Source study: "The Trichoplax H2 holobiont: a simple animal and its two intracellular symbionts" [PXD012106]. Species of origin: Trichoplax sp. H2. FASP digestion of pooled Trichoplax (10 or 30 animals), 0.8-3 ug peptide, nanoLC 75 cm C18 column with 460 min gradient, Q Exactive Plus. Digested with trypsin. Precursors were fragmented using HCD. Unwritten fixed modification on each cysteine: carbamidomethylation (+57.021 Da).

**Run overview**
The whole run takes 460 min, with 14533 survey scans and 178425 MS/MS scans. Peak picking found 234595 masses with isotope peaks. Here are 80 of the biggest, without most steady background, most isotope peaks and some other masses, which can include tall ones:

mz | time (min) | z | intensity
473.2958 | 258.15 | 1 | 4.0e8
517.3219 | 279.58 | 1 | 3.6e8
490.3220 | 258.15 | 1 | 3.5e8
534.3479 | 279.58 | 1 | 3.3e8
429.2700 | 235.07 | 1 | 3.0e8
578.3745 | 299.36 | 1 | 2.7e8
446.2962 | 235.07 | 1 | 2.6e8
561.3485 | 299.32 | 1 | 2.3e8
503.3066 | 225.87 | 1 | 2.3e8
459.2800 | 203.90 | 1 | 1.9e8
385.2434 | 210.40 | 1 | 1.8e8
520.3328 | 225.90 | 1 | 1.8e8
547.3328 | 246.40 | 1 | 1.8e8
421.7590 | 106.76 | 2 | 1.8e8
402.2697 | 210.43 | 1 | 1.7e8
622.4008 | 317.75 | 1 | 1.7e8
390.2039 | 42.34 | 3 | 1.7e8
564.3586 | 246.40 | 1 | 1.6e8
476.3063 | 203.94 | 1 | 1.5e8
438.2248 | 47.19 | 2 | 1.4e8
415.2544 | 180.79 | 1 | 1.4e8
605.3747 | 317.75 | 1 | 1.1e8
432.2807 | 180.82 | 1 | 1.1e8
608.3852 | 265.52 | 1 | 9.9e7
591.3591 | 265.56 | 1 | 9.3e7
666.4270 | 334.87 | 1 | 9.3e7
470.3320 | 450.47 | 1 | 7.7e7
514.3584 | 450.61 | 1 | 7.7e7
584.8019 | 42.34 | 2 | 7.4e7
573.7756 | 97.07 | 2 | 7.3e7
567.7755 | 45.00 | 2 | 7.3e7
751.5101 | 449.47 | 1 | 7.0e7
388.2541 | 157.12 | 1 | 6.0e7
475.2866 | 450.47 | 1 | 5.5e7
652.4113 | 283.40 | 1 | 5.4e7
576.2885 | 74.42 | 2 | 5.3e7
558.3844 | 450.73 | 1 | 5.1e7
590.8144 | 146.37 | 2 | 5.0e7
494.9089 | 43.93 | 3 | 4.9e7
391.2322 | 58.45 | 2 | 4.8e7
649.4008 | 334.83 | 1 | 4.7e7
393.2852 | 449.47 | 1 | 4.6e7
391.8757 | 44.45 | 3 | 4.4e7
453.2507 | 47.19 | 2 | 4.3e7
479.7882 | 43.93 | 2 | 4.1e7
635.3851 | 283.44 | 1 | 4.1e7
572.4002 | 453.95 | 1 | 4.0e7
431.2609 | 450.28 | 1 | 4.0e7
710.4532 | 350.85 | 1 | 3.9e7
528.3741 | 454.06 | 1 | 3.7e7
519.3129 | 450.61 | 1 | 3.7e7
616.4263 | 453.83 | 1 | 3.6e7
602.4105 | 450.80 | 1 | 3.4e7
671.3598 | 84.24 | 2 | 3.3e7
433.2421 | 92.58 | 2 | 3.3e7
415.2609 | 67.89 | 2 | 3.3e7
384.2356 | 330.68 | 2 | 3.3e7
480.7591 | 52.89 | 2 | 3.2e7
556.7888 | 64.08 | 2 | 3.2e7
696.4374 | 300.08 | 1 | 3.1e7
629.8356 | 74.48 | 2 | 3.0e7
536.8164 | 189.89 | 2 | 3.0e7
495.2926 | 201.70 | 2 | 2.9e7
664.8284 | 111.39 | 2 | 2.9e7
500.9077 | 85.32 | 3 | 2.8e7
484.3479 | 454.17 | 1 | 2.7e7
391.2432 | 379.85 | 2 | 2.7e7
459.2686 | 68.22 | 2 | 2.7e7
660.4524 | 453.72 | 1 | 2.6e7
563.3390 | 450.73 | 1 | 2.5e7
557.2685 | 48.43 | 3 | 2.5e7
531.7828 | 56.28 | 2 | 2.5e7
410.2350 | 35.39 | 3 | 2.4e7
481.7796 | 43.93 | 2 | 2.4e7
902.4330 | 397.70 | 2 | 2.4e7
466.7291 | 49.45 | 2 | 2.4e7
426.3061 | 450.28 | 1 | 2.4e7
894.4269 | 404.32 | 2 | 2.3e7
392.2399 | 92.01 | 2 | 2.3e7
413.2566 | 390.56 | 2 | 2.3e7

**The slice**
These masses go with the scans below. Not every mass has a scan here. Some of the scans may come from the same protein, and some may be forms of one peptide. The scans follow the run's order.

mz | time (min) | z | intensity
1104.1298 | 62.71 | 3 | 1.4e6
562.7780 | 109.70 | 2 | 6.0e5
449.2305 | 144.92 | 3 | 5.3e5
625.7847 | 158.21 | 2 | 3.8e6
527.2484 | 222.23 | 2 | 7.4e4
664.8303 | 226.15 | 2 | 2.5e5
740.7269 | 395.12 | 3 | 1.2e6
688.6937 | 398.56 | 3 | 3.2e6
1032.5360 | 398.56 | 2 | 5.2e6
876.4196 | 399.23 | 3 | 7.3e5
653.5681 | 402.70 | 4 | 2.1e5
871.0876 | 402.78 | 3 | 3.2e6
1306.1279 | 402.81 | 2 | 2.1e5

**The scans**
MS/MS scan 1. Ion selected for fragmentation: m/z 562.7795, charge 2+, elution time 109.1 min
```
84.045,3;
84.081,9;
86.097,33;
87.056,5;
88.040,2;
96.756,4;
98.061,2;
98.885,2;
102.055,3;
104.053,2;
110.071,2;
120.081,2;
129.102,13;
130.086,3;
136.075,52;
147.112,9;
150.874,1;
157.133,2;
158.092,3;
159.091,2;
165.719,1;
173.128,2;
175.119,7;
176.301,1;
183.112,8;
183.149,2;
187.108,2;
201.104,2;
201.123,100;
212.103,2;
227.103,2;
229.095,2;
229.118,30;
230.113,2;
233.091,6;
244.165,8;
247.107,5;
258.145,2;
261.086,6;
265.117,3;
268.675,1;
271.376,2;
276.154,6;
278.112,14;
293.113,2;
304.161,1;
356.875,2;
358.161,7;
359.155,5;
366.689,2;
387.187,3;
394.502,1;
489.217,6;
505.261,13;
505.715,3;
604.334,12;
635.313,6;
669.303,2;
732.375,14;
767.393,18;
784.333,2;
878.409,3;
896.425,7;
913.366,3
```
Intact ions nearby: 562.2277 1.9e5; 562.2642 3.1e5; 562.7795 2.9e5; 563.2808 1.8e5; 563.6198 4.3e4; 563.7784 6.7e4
Putative peptide: DLEYVTQEK [very strong]
Protein: Tr-type G domain-containing protein (TRIADDRAFT_37398, B3RSP1, Trichoplax adhaerens)
Labelled peaks: 147.112 y1 +K | 276.154 y2 +E | 505.261 y4 +TQ | 604.334 y5 +V | 767.393 y6 +Y | 896.425 y7 +E | 229.118 b2 +DL | 358.161 b3 +E | 129.102 y1-H2O | 130.086 y1-NH3 | 258.145 y2-H2O | 387.187 y3-NH3 | 88.040 a1 | 201.123 a2 | 212.103 int TQ-H2O | 230.113 int TQ | 265.117 int EY-CO | 293.113 int EY | 359.155 int TQE | 84.045 immonium E-H2O | 84.081 immonium K-NH3 | 86.097 immonium L/I | 102.055 immonium E | 136.075 immonium Y

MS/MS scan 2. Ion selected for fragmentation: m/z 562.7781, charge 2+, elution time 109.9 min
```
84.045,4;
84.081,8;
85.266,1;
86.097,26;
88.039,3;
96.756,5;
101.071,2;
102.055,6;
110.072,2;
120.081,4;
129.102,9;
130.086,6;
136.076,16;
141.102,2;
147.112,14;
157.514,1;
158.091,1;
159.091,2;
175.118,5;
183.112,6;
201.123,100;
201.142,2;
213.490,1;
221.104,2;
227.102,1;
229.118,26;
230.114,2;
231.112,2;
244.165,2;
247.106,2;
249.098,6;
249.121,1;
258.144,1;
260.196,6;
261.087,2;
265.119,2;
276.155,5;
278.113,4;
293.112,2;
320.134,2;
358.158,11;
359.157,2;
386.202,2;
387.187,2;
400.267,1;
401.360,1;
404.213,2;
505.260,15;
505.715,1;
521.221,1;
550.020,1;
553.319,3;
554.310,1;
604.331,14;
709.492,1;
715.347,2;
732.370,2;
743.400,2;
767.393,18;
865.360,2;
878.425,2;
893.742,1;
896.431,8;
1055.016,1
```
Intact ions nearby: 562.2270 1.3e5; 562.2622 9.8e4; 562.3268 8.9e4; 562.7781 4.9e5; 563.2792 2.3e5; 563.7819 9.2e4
Same precursor as scan 1. Recurring here: scan 1's b2, b3, y1, y2, y4, y5, y6 and y7.
Putative peptide: DLEYVTQEK [very strong]
Protein: Tr-type G domain-containing protein (TRIADDRAFT_37398, B3RSP1, Trichoplax adhaerens)
Labelled peaks: 147.112 y1 +K | 276.155 y2 +E | 404.213 y3 +Q | 505.260 y4 +T | 604.331 y5 +V | 767.393 y6 +Y | 896.431 y7 +E | 229.118 b2 +DL | 358.158 b3 +E | 521.221 b4 +Y | 129.102 y1-H2O | 130.086 y1-NH3 | 258.144 y2-H2O | 386.202 y3-H2O | 387.187 y3-NH3 | 878.425 y7-H2O | 88.039 a1 | 201.123 a2 | 230.114 int TQ | 265.119 int EY-CO | 293.112 int EY | 359.157 int TQE | 84.045 immonium E-H2O | 84.081 immonium K-NH3 | 86.097 immonium L/I | 101.071 immonium Q | 102.055 immonium E | 136.076 immonium Y

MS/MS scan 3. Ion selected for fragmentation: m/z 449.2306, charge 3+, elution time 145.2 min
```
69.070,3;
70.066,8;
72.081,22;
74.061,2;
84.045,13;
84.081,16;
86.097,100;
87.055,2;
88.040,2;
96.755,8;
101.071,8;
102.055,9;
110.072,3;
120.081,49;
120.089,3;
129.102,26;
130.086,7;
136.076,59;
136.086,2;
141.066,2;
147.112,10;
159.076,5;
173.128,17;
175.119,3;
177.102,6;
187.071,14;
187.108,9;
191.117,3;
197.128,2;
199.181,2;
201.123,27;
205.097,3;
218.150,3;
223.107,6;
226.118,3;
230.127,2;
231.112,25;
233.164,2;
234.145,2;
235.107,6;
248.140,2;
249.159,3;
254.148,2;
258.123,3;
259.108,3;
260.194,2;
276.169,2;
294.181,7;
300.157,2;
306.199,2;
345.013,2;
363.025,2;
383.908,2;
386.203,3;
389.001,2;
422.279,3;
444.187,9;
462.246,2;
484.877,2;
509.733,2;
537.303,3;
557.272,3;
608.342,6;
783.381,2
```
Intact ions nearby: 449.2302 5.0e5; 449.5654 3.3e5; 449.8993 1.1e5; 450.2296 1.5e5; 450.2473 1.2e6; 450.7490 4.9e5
Putative peptide: QFGEIYADKFK [very strong]
Protein: Tr-type G domain-containing protein (TRIADDRAFT_37398, B3RSP1, Trichoplax adhaerens)
Labelled peaks: 147.112 y1 +K | 74.061 y1 2+ | 294.181 y2 +F | 422.279 y3 +K | 537.303 y4 +D | 608.342 y5 +A | 386.203 y6 2+ +Y | 129.102 y1-H2O | 130.086 y1-NH3 | 276.169 y2-H2O | 258.123 b2-H2O | 259.108 b2-NH3 | 444.187 b4-H2O | 557.272 b5-H2O | 101.071 a1 | 248.140 a2 | 159.076 int GE-CO | 177.102 int FG-CO | 187.071 int GE | 205.097 int FG | 235.107 int YA | 300.157 int GEI | 84.045 immonium E-H2O | 84.081 immonium K-NH3 | 86.097 immonium L/I | 88.040 immonium D | 102.055 immonium E | 120.081 immonium F | 136.076 immonium Y

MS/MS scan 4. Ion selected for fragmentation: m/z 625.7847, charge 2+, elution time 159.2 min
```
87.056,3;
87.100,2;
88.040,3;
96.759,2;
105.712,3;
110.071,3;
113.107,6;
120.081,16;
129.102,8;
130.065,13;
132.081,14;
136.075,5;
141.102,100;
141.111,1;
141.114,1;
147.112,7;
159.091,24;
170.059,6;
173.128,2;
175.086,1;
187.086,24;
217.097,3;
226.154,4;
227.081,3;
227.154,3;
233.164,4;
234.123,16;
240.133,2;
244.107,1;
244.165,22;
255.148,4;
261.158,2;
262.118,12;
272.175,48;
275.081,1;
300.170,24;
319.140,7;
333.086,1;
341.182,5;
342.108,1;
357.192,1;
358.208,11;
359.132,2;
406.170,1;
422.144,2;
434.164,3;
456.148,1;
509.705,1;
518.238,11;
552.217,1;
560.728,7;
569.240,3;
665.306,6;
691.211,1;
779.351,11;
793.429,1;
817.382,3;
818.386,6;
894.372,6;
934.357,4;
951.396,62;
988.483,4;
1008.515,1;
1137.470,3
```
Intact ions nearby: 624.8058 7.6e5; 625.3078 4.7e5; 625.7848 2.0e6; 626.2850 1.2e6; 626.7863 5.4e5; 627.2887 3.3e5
Putative peptide: LWGDNFCNPK [very strong]
Protein: Tr-type G domain-containing protein (TRIADDRAFT_37398, B3RSP1, Trichoplax adhaerens)
Labelled peaks: 147.112 y1 +K | 244.165 y2 +P | 358.208 y3 +N | 518.238 y4 +C | 665.306 y5 +F | 779.351 y6 +N | 894.372 y7 +D | 951.396 y8 +G | 1137.470 y9 +W | 569.240 y9 2+ | 300.170 b2 +LW | 357.192 b3 +G | 129.102 y1-H2O | 226.154 y2-H2O | 341.182 y3-NH3 | 560.728 y9-NH3 2+ | 272.175 a2 | 234.123 int NF-CO | 244.107 int WG | 262.118 int NF | 275.081 int CN | 359.132 int WGD | 434.164 int GDNF | 87.056 immonium N | 88.040 immonium D | 120.081 immonium F | 159.091 immonium W

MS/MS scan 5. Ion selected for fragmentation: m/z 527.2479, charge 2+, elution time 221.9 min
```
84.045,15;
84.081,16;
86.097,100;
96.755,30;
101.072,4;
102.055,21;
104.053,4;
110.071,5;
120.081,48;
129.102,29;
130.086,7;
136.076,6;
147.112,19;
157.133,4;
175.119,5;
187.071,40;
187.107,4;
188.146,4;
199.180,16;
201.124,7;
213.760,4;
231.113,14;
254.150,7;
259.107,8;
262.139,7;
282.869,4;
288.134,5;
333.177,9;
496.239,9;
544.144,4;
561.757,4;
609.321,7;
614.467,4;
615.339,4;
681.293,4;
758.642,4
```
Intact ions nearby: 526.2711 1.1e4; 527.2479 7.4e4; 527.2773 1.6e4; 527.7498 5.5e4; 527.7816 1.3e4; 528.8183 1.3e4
Putative peptide: [Gln->pyro-Glu]-QFGEIYADK [very strong]
Protein: Tr-type G domain-containing protein (TRIADDRAFT_37398, B3RSP1, Trichoplax adhaerens)
Labelled peaks: 147.112 y1 +K | 262.139 y2 +D | 333.177 y3 +A | 496.239 y4 +Y | 609.321 y5 +I | 259.107 b2 +[Gln->pyro-Glu]-QF | 129.102 y1-H2O | 130.086 y1-NH3 | 84.045 a1 | 231.113 a2 | 288.134 a3 | 187.071 int GE | 84.081 immonium K-NH3 | 86.097 immonium L/I | 101.072 immonium Q | 102.055 immonium E | 120.081 immonium F | 136.076 immonium Y

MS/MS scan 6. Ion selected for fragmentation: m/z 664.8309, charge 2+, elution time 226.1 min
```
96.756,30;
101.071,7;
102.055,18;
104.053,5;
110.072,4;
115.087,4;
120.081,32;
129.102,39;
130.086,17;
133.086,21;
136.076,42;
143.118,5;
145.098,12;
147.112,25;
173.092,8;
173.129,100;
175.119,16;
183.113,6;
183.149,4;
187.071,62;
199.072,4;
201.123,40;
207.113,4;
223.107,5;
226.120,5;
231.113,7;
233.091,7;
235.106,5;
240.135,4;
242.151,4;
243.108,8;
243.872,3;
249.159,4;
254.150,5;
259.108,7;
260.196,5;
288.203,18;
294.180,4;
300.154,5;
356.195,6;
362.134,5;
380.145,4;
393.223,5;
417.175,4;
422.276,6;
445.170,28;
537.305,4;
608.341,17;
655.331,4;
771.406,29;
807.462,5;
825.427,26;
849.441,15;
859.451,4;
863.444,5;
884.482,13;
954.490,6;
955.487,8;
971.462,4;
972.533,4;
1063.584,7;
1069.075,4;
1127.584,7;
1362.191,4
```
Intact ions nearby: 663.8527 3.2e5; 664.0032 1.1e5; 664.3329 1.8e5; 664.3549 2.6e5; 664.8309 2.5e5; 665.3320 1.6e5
Against scan 3, the neutral mass is about 17.02 Da lighter. The peaks in common include scan 3's y1, y2, y3, y4 and y5.
Putative peptide: [Gln->pyro-Glu]-QFGEIYADKFK [very strong]
Protein: Tr-type G domain-containing protein (TRIADDRAFT_37398, B3RSP1, Trichoplax adhaerens)
Labelled peaks: 147.112 y1 +K | 294.180 y2 +F | 422.276 y3 +K | 537.305 y4 +D | 608.341 y5 +A | 771.406 y6 +Y | 884.482 y7 +I | 259.108 b2 +[Gln->pyro-Glu]-QF | 445.170 b4 +GE | 129.102 y1-H2O | 130.086 y1-NH3 | 231.113 a2 | 417.175 a4 | 300.154 int GEI | 101.071 immonium Q | 102.055 immonium E | 120.081 immonium F | 136.076 immonium Y

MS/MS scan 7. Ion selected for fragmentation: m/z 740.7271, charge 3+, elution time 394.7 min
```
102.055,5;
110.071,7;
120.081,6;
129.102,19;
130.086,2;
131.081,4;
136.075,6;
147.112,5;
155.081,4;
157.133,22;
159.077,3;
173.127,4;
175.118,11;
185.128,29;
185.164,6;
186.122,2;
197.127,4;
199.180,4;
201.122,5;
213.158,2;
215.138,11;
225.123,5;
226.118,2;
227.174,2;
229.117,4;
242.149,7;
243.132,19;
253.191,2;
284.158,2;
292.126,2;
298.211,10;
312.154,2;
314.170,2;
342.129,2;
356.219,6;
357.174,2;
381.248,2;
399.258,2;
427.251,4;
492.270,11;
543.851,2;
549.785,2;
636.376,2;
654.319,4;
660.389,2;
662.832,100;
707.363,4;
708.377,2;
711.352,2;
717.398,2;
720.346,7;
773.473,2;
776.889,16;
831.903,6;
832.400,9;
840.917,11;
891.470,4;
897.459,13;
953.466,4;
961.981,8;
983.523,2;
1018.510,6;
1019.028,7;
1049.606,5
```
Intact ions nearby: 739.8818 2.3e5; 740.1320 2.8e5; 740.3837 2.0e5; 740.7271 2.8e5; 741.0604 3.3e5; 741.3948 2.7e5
Putative peptide: ALLELQLDPEDLYQTFRR [very strong]
Protein: Tr-type G domain-containing protein (TRIADDRAFT_37398, B3RSP1, Trichoplax adhaerens)
Labelled peaks: 175.118 y1 +R | 492.270 y7 2+ | 549.785 y8 2+ +D | 662.832 y10 2+ +PE | 720.346 y11 2+ +D | 776.889 y12 2+ +L | 840.917 y13 2+ +Q | 897.459 y14 2+ +L | 961.981 y15 2+ +E | 185.128 b2 +AL | 298.211 b3 +L | 427.251 b4 +E | 654.319 y10-NH3 2+ | 831.903 y13-H2O 2+ | 832.400 y13-NH3 2+ | 953.466 y15-NH3 2+ | 157.133 a2 | 399.258 a4 | 199.180 int LL-CO | 201.122 int LD-CO | 215.138 int LE-CO | 225.123 int LE-H2O | 227.174 int LL | 229.117 int LD | 242.149 int LQ | 243.132 int LE | 292.126 int YQ | 342.129 int DPE | 356.219 int LLE | 357.174 int QLD | 102.055 immonium E | 120.081 immonium F | 136.075 immonium Y

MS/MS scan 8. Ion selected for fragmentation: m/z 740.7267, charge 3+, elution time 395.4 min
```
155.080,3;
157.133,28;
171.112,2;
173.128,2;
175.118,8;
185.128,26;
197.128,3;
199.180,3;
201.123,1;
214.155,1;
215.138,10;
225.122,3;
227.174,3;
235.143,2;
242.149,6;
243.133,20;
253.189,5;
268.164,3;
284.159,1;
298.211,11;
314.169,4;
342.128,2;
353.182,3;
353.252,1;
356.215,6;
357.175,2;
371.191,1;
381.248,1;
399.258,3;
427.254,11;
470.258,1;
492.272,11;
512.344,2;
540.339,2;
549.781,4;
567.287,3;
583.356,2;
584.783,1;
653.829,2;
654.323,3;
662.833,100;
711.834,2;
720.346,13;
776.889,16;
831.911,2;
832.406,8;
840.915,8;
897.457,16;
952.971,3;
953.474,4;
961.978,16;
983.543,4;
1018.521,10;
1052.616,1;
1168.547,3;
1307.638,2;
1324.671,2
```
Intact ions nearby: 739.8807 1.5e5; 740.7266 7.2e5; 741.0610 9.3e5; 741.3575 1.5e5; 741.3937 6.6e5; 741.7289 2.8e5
The same precursor as scan 7. The peaks in common include that scan's y7 2+, y8 2+, y10 2+, y11 2+, y12 2+, y13 2+, y14 2+ and y15 2+.
Putative peptide: ALLELQLDPEDLYQTFRR [very strong]
Protein: Tr-type G domain-containing protein (TRIADDRAFT_37398, B3RSP1, Trichoplax adhaerens)
Labelled peaks: 175.118 y1 +R | 983.543 y7 | 492.272 y7 2+ | 549.781 y8 2+ +D | 1324.671 y10 +PE | 662.833 y10 2+ | 720.346 y11 2+ +D | 776.889 y12 2+ +L | 840.915 y13 2+ +Q | 897.457 y14 2+ +L | 961.978 y15 2+ +E | 1018.521 y16 2+ +L | 185.128 b2 +AL | 298.211 b3 +L | 427.254 b4 +E | 540.339 b5 +L | 1307.638 y10-NH3 | 653.829 y10-H2O 2+ | 654.323 y10-NH3 2+ | 711.834 y11-NH3 2+ | 831.911 y13-H2O 2+ | 832.406 y13-NH3 2+ | 952.971 y15-H2O 2+ | 953.474 y15-NH3 2+ | 157.133 a2 | 399.258 a4 | 512.344 a5 | 199.180 int LL-CO | 214.155 int LQ-CO | 215.138 int LE-CO | 225.122 int LE-H2O | 227.174 int LL | 242.149 int LQ | 243.133 int LE | 342.128 int DPE | 353.182 int ELQ-H2O | 356.215 int LLE | 357.175 int QLD | 371.191 int ELQ | 470.258 int LQLD

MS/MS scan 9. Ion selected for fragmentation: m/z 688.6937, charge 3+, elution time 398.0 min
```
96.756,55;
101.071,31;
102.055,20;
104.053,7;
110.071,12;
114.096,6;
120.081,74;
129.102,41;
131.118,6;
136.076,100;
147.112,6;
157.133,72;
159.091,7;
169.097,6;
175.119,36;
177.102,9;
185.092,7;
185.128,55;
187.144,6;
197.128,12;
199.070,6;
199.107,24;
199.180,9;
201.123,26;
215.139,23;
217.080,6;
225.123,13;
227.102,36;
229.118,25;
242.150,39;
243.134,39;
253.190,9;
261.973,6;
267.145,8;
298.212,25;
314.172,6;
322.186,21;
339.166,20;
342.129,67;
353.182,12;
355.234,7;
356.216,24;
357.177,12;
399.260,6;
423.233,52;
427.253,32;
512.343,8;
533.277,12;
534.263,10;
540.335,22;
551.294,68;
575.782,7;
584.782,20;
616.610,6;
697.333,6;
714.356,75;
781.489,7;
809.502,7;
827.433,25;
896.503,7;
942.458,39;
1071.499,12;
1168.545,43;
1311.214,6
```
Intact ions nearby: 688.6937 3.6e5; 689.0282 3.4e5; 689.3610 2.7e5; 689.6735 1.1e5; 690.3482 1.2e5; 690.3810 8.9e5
Against scan 8, the neutral mass is about 156.10 Da lighter. Recurring here: that scan's b2, b3, b4, b5 and y1. Moved by the same mass, divided by the ion's charge: scan 8's y7 to 827.433 (y6 here), y10 to 1168.545 (y9 here), y10 2+ to 584.782 (y9 2+ here).
Putative peptide: ALLELQLDPEDLYQTFR [very strong]
Protein: Tr-type G domain-containing protein (TRIADDRAFT_37398, B3RSP1, Trichoplax adhaerens)
Labelled peaks: 175.119 y1 +R | 322.186 y2 +F | 423.233 y3 +T | 551.294 y4 +Q | 714.356 y5 +Y | 827.433 y6 +L | 942.458 y7 +D | 1071.499 y8 +E | 1168.545 y9 +P | 584.782 y9 2+ | 185.128 b2 +AL | 298.212 b3 +L | 427.253 b4 +E | 540.335 b5 +L | 781.489 b7 +QL | 896.503 b8 +D | 533.277 y4-H2O | 534.263 y4-NH3 | 267.145 y4-H2O 2+ | 697.333 y5-NH3 | 575.782 y9-H2O 2+ | 157.133 a2 | 399.260 a4 | 512.343 a5 | 199.107 int PE-CO | 201.123 int LD-CO | 215.139 int LE-CO | 225.123 int LE-H2O | 227.102 int PE | 229.118 int LD | 242.150 int LQ | 243.134 int LE | 342.129 int DPE | 355.234 int LQL | 356.216 int LLE | 357.177 int QLD | 101.071 immonium Q | 102.055 immonium E | 120.081 immonium F | 136.076 immonium Y

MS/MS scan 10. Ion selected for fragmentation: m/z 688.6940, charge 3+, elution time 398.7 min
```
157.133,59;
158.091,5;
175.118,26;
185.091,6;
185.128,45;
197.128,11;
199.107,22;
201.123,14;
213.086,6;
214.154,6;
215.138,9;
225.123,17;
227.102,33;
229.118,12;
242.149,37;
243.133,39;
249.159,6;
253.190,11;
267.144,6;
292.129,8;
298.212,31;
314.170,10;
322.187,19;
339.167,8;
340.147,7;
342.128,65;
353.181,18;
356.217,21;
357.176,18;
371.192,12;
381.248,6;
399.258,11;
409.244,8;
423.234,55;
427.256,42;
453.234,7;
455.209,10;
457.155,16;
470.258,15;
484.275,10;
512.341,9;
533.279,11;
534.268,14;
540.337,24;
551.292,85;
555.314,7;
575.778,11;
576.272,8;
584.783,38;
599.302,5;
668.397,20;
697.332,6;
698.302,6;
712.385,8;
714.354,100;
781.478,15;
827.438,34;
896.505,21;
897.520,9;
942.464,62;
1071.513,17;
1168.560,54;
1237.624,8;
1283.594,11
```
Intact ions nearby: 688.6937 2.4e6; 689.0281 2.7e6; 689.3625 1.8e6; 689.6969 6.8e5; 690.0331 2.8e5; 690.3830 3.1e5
The same precursor as scan 9. Recurring here: that scan's y3, y4, y5, y6, y7, y8, y9 and y9 2+.
Putative peptide: ALLELQLDPEDLYQTFR [very strong]
Protein: Tr-type G domain-containing protein (TRIADDRAFT_37398, B3RSP1, Trichoplax adhaerens)
Labelled peaks: 175.118 y1 +R | 322.187 y2 +F | 423.234 y3 +T | 551.292 y4 +Q | 714.354 y5 +Y | 827.438 y6 +L | 942.464 y7 +D | 1071.513 y8 +E | 1168.560 y9 +P | 584.783 y9 2+ | 1283.594 y10 +D | 185.128 b2 +AL | 298.212 b3 +L | 427.256 b4 +E | 540.337 b5 +L | 668.397 b6 +Q | 781.478 b7 +L | 896.505 b8 +D | 1237.624 b11 +PED | 158.091 y1-NH3 | 533.279 y4-H2O | 534.268 y4-NH3 | 267.144 y4-H2O 2+ | 697.332 y5-NH3 | 575.778 y9-H2O 2+ | 576.272 y9-NH3 2+ | 409.244 b4-H2O | 157.133 a2 | 399.258 a4 | 512.341 a5 | 185.091 int DP-CO | 199.107 int PE-CO | 201.123 int LD-CO | 213.086 int DP | 214.154 int LQ-CO | 215.138 int LE-CO | 225.123 int LE-H2O | 227.102 int PE | 229.118 int LD | 242.149 int LQ | 243.133 int LE | 292.129 int YQ | 342.128 int DPE | 353.181 int ELQ-H2O | 356.217 int LLE | 357.176 int QLD | 371.192 int ELQ | 455.209 int LDPE | 457.155 int DPED | 470.258 int LQLD | 484.275 int LELQ

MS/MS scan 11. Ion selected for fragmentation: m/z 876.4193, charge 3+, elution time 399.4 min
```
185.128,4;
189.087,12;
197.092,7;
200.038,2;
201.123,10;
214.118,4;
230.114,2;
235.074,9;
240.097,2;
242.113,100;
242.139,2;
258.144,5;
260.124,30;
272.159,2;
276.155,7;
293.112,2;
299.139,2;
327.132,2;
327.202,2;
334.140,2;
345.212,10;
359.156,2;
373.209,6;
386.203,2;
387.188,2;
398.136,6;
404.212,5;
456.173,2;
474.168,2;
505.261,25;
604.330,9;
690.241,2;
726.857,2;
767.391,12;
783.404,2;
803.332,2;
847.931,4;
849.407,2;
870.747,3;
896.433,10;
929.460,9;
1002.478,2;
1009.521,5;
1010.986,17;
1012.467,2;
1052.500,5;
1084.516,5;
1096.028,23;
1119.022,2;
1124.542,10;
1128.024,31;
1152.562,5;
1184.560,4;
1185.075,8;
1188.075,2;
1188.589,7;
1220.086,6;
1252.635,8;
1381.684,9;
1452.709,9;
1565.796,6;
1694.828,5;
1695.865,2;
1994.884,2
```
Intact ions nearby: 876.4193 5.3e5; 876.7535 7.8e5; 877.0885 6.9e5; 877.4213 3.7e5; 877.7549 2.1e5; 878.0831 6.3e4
Relative to scan 1, the neutral mass is about 1502.69 Da heavier. Recurring here: that scan's y2, y4, y5, y6 and y7.
Putative peptide: STAISM[Oxidation]YYELAEKDLEYVTQEK [very strong]
Protein: Tr-type G domain-containing protein (TRIADDRAFT_37398, B3RSP1, Trichoplax adhaerens)
Labelled peaks: 276.155 y2 +EK | 404.212 y3 +Q | 505.261 y4 +T | 604.330 y5 +V | 767.391 y6 +Y | 896.433 y7 +E | 1009.521 y8 +L | 1124.542 y9 +D | 1252.635 y10 +K | 1381.684 y11 +E | 1452.709 y12 +A | 726.857 y12 2+ | 1565.796 y13 +L | 783.404 y13 2+ | 1694.828 y14 +E | 847.931 y14 2+ | 929.460 y15 2+ +Y | 1010.986 y16 2+ +Y | 1084.516 y17 2+ +M[Oxidation] | 1128.024 y18 2+ +S | 1184.560 y19 2+ +I | 1220.086 y20 2+ +A | 189.087 b2 +ST | 260.124 b3 +A | 373.209 b4 +I | 1012.467 b17 2+ | 258.144 y2-H2O | 386.203 y3-H2O | 387.188 y3-NH3 | 1002.478 y16-NH3 2+ | 1096.028 y18-CH4SO 2+ | 1119.022 y18-H2O 2+ | 1152.562 y19-CH4SO 2+ | 242.113 b3-H2O | 345.212 a4 | 870.747 parent-NH3 3+ | 185.128 int AI | 201.123 int IS | 230.114 int TQ | 235.074 int SM[Oxidation] | 272.159 int AIS | 293.112 int YE | 299.139 int YY-CO | 327.132 int YY | 359.156 int TQE | 398.136 int SM[Oxidation]Y | 456.173 int YYE | 474.168 int M[Oxidation]YY

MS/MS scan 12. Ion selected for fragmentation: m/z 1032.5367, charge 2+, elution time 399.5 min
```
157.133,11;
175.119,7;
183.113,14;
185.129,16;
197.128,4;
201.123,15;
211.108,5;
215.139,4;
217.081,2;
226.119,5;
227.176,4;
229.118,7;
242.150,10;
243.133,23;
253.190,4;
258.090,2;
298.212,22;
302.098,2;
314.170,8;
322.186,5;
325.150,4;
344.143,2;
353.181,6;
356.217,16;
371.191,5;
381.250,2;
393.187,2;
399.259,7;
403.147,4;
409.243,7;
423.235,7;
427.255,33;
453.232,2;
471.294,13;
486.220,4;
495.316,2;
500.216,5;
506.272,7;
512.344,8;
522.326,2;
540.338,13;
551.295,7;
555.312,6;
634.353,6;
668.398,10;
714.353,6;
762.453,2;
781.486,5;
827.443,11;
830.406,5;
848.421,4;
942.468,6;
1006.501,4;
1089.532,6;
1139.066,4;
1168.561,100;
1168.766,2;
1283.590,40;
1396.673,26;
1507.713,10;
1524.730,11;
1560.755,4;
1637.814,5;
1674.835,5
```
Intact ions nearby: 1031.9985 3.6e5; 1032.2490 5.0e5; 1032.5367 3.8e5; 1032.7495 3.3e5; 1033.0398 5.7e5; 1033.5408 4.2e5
Same neutral mass as scan 9, at another charge. Shared peaks include that scan's y1, y2, y3, y4, y5, y6, y7 and y9.
Putative peptide: ALLELQLDPEDLYQTFR [very strong]
Protein: Tr-type G domain-containing protein (TRIADDRAFT_37398, B3RSP1, Trichoplax adhaerens)
Labelled peaks: 175.119 y1 +R | 322.186 y2 +F | 423.235 y3 +T | 551.295 y4 +Q | 714.353 y5 +Y | 827.443 y6 +L | 942.468 y7 +D | 1168.561 y9 +PE | 1283.590 y10 +D | 1396.673 y11 +L | 1524.730 y12 +Q | 1637.814 y13 +L | 185.129 b2 +AL | 298.212 b3 +L | 427.255 b4 +E | 540.338 b5 +L | 668.398 b6 +Q | 781.486 b7 +L | 1507.713 y12-NH3 | 409.243 b4-H2O | 522.326 b5-H2O | 157.133 a2 | 399.259 a4 | 512.344 a5 | 201.123 int LD-CO | 215.139 int LE-CO | 227.176 int LL | 229.118 int LD | 242.150 int LQ | 243.133 int LE | 353.181 int ELQ-H2O | 356.217 int LLE | 371.191 int ELQ

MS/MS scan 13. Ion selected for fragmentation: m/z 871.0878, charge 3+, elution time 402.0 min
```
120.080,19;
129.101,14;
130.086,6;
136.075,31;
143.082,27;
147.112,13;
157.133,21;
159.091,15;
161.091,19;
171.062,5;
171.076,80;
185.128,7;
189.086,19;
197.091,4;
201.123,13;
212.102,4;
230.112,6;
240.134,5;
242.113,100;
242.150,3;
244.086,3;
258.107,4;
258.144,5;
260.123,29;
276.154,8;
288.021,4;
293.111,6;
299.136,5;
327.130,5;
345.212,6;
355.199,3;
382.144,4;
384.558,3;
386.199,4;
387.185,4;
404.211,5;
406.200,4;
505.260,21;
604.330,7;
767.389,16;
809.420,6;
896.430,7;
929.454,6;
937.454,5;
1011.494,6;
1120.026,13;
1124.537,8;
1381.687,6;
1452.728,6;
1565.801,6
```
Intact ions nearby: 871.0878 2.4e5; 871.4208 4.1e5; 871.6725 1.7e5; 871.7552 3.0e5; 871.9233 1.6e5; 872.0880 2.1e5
Against scan 11, the neutral mass is about 15.99 Da lighter. Recurring here: scan 11's y5, y6, y7, y9, y11, y12, y13 and y15 2+. Moved by the same mass, divided by the ion's charge: that scan's y18 2+ to 1120.026.
Putative peptide: STAISMYYELAEKDLEYVTQEK [very strong]
Protein: Tr-type G domain-containing protein (TRIADDRAFT_37398, B3RSP1, Trichoplax adhaerens)
Labelled peaks: 147.112 y1 +K | 276.154 y2 +E | 404.211 y3 +Q | 505.260 y4 +T | 604.330 y5 +V | 767.389 y6 +Y | 896.430 y7 +E | 1124.537 y9 +DL | 1381.687 y11 +EK | 1452.728 y12 +A | 1565.801 y13 +L | 929.454 y15 2+ +YE | 1120.026 y18 2+ +SMY | 189.086 b2 +ST | 260.123 b3 +A | 129.101 y1-H2O | 130.086 y1-NH3 | 258.144 y2-H2O | 386.199 y3-H2O | 387.185 y3-NH3 | 171.076 b2-H2O | 242.113 b3-H2O | 355.199 b4-H2O | 161.091 a2 | 157.133 int AI-CO | 185.128 int AI | 201.123 int IS | 212.102 int TQ-H2O | 230.112 int TQ | 258.107 int QE | 293.111 int YE | 299.136 int YY-CO | 327.130 int YY | 382.144 int SMY | 136.075 immonium Y

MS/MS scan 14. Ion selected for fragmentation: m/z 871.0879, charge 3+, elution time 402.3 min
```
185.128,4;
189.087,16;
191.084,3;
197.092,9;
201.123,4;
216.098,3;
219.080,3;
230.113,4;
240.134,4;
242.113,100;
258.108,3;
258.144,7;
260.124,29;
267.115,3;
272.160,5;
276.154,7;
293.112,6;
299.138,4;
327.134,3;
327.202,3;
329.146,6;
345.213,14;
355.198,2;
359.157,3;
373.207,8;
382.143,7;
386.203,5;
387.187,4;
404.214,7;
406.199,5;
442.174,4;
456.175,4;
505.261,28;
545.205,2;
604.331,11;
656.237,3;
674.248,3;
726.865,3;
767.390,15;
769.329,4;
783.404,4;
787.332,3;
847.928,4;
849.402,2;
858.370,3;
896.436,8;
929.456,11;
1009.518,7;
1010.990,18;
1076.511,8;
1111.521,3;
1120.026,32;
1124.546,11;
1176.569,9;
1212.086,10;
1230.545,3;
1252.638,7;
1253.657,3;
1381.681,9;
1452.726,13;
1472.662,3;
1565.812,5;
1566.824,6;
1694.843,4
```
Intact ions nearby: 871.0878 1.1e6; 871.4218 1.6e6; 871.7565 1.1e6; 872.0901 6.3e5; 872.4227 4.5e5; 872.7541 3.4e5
The same precursor as scan 13 and at about the same time. The peaks in common include that scan's y6, y7, y9, y11, y12, y13, y15 2+ and y18 2+.
Putative peptide: STAISMYYELAEKDLEYVTQEK [very strong]
Protein: Tr-type G domain-containing protein (TRIADDRAFT_37398, B3RSP1, Trichoplax adhaerens)
Labelled peaks: 276.154 y2 +EK | 404.214 y3 +Q | 505.261 y4 +T | 604.331 y5 +V | 767.390 y6 +Y | 896.436 y7 +E | 1009.518 y8 +L | 1124.546 y9 +D | 1252.638 y10 +K | 1381.681 y11 +E | 1452.726 y12 +A | 726.865 y12 2+ | 1565.812 y13 +L | 783.404 y13 2+ | 1694.843 y14 +E | 847.928 y14 2+ | 929.456 y15 2+ +Y | 1010.990 y16 2+ +Y | 1076.511 y17 2+ +M | 1120.026 y18 2+ +S | 1176.569 y19 2+ +I | 1212.086 y20 2+ +A | 189.087 b2 +ST | 260.124 b3 +A | 373.207 b4 +I | 258.144 y2-H2O | 386.203 y3-H2O | 387.187 y3-NH3 | 1111.521 y18-NH3 2+ | 242.113 b3-H2O | 355.198 b4-H2O | 849.402 b15-H2O 2+ | 345.213 a4 | 185.128 int AI | 191.084 int SM-CO | 201.123 int IS | 219.080 int SM | 230.113 int TQ | 258.108 int QE | 272.160 int AIS | 293.112 int YE | 299.138 int YY-CO | 327.134 int YY | 359.157 int TQE | 382.143 int SMY | 406.199 int YEL | 456.175 int YYE | 545.205 int SMYY | 1566.824 y13 M+1

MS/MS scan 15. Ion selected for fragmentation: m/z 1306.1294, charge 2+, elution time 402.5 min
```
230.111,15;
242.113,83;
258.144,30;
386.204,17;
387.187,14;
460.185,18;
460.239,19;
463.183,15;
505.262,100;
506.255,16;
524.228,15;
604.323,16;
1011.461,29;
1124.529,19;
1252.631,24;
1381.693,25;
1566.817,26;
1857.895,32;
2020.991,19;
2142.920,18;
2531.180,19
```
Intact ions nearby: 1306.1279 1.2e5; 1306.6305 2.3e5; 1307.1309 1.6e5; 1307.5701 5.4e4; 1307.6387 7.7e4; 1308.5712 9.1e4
Same neutral mass as scan 14, at another charge and at about the same time. Shared peaks include that scan's y4, y5, y9, y10 and y11.
Putative peptide: STAISMYYELAEKDLEYVTQEK [strong]
Protein: Tr-type G domain-containing protein (TRIADDRAFT_37398, B3RSP1, Trichoplax adhaerens)
Labelled peaks: 505.262 y4 | 604.323 y5 +V | 1124.529 y9 | 1252.631 y10 +K | 1381.693 y11 +E | 1857.895 y15 | 2020.991 y16 +Y | 460.239 b5 | 258.144 y2-H2O | 386.204 y3-H2O | 387.187 y3-NH3 | 242.113 b3-H2O | 230.111 int TQ

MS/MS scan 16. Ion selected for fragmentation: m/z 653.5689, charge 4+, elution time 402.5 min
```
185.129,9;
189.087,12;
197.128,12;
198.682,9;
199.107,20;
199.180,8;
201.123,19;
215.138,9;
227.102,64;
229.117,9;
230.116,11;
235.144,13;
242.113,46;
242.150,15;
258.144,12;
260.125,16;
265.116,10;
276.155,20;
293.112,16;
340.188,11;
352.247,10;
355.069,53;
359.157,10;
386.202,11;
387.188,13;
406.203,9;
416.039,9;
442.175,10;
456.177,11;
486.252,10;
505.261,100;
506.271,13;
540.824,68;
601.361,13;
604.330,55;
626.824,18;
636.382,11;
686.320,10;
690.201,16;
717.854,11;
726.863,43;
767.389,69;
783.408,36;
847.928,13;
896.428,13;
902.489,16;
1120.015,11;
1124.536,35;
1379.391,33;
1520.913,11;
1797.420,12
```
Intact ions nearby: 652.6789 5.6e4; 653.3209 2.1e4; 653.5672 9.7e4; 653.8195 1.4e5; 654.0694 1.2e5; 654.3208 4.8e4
The same neutral mass as scan 15, in a different charge state and at about the same time. The peaks in common include scan 15's y4, y5 and y9.
Putative peptide: STAISMYYELAEKDLEYVTQEK [very strong]
Protein: Tr-type G domain-containing protein (TRIADDRAFT_37398, B3RSP1, Trichoplax adhaerens)
Labelled peaks: 276.155 y2 +EK | 505.261 y4 +TQ | 604.330 y5 +V | 767.389 y6 +Y | 896.428 y7 +E | 1124.536 y9 +DL | 626.824 y10 2+ +K | 726.863 y12 2+ +AE | 783.408 y13 2+ +L | 847.928 y14 2+ +E | 1120.015 y18 2+ | 189.087 b2 +ST | 260.125 b3 +A | 258.144 y2-H2O | 386.202 y3-H2O | 387.188 y3-NH3 | 717.854 y12-H2O 2+ | 242.113 b3-H2O | 185.129 int AI | 201.123 int IS | 229.117 int DL | 265.116 int YE-CO | 293.112 int YE | 359.157 int TQE | 456.177 int YYE | 486.252 int EKDL

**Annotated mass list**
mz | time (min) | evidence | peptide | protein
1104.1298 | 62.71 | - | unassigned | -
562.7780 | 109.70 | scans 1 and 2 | DLEYVTQEK | Tr-type G domain-containing protein (B3RSP1)
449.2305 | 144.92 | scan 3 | QFGEIYADKFK | Tr-type G domain-containing protein (B3RSP1)
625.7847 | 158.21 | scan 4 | LWGDNFCNPK | Tr-type G domain-containing protein (B3RSP1)
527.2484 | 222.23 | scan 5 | [Gln->pyro-Glu]-QFGEIYADK | Tr-type G domain-containing protein (B3RSP1)
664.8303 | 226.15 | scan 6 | [Gln->pyro-Glu]-QFGEIYADKFK | Tr-type G domain-containing protein (B3RSP1)
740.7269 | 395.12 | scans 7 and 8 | ALLELQLDPEDLYQTFRR | Tr-type G domain-containing protein (B3RSP1)
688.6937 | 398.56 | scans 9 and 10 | ALLELQLDPEDLYQTFR | Tr-type G domain-containing protein (B3RSP1)
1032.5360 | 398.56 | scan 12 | ALLELQLDPEDLYQTFR | Tr-type G domain-containing protein (B3RSP1)
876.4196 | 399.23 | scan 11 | STAISM[Oxidation]YYELAEKDLEYVTQEK | Tr-type G domain-containing protein (B3RSP1)
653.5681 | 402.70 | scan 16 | STAISMYYELAEKDLEYVTQEK | Tr-type G domain-containing protein (B3RSP1)
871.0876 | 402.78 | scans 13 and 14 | STAISMYYELAEKDLEYVTQEK | Tr-type G domain-containing protein (B3RSP1)
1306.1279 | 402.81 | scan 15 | STAISMYYELAEKDLEYVTQEK | Tr-type G domain-containing protein (B3RSP1)

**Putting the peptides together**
- Scans 1, 2, 3, 4, 5, 6, 7, 8, 9, 10, 11, 12, 13, 14, 15 and 16: 7 peptides of Tr-type G domain-containing protein (TRIADDRAFT_37398, B3RSP1, Trichoplax adhaerens). These scans cover residues 60-81, 151-168, 214-224 and 234-243 of its 828 residues.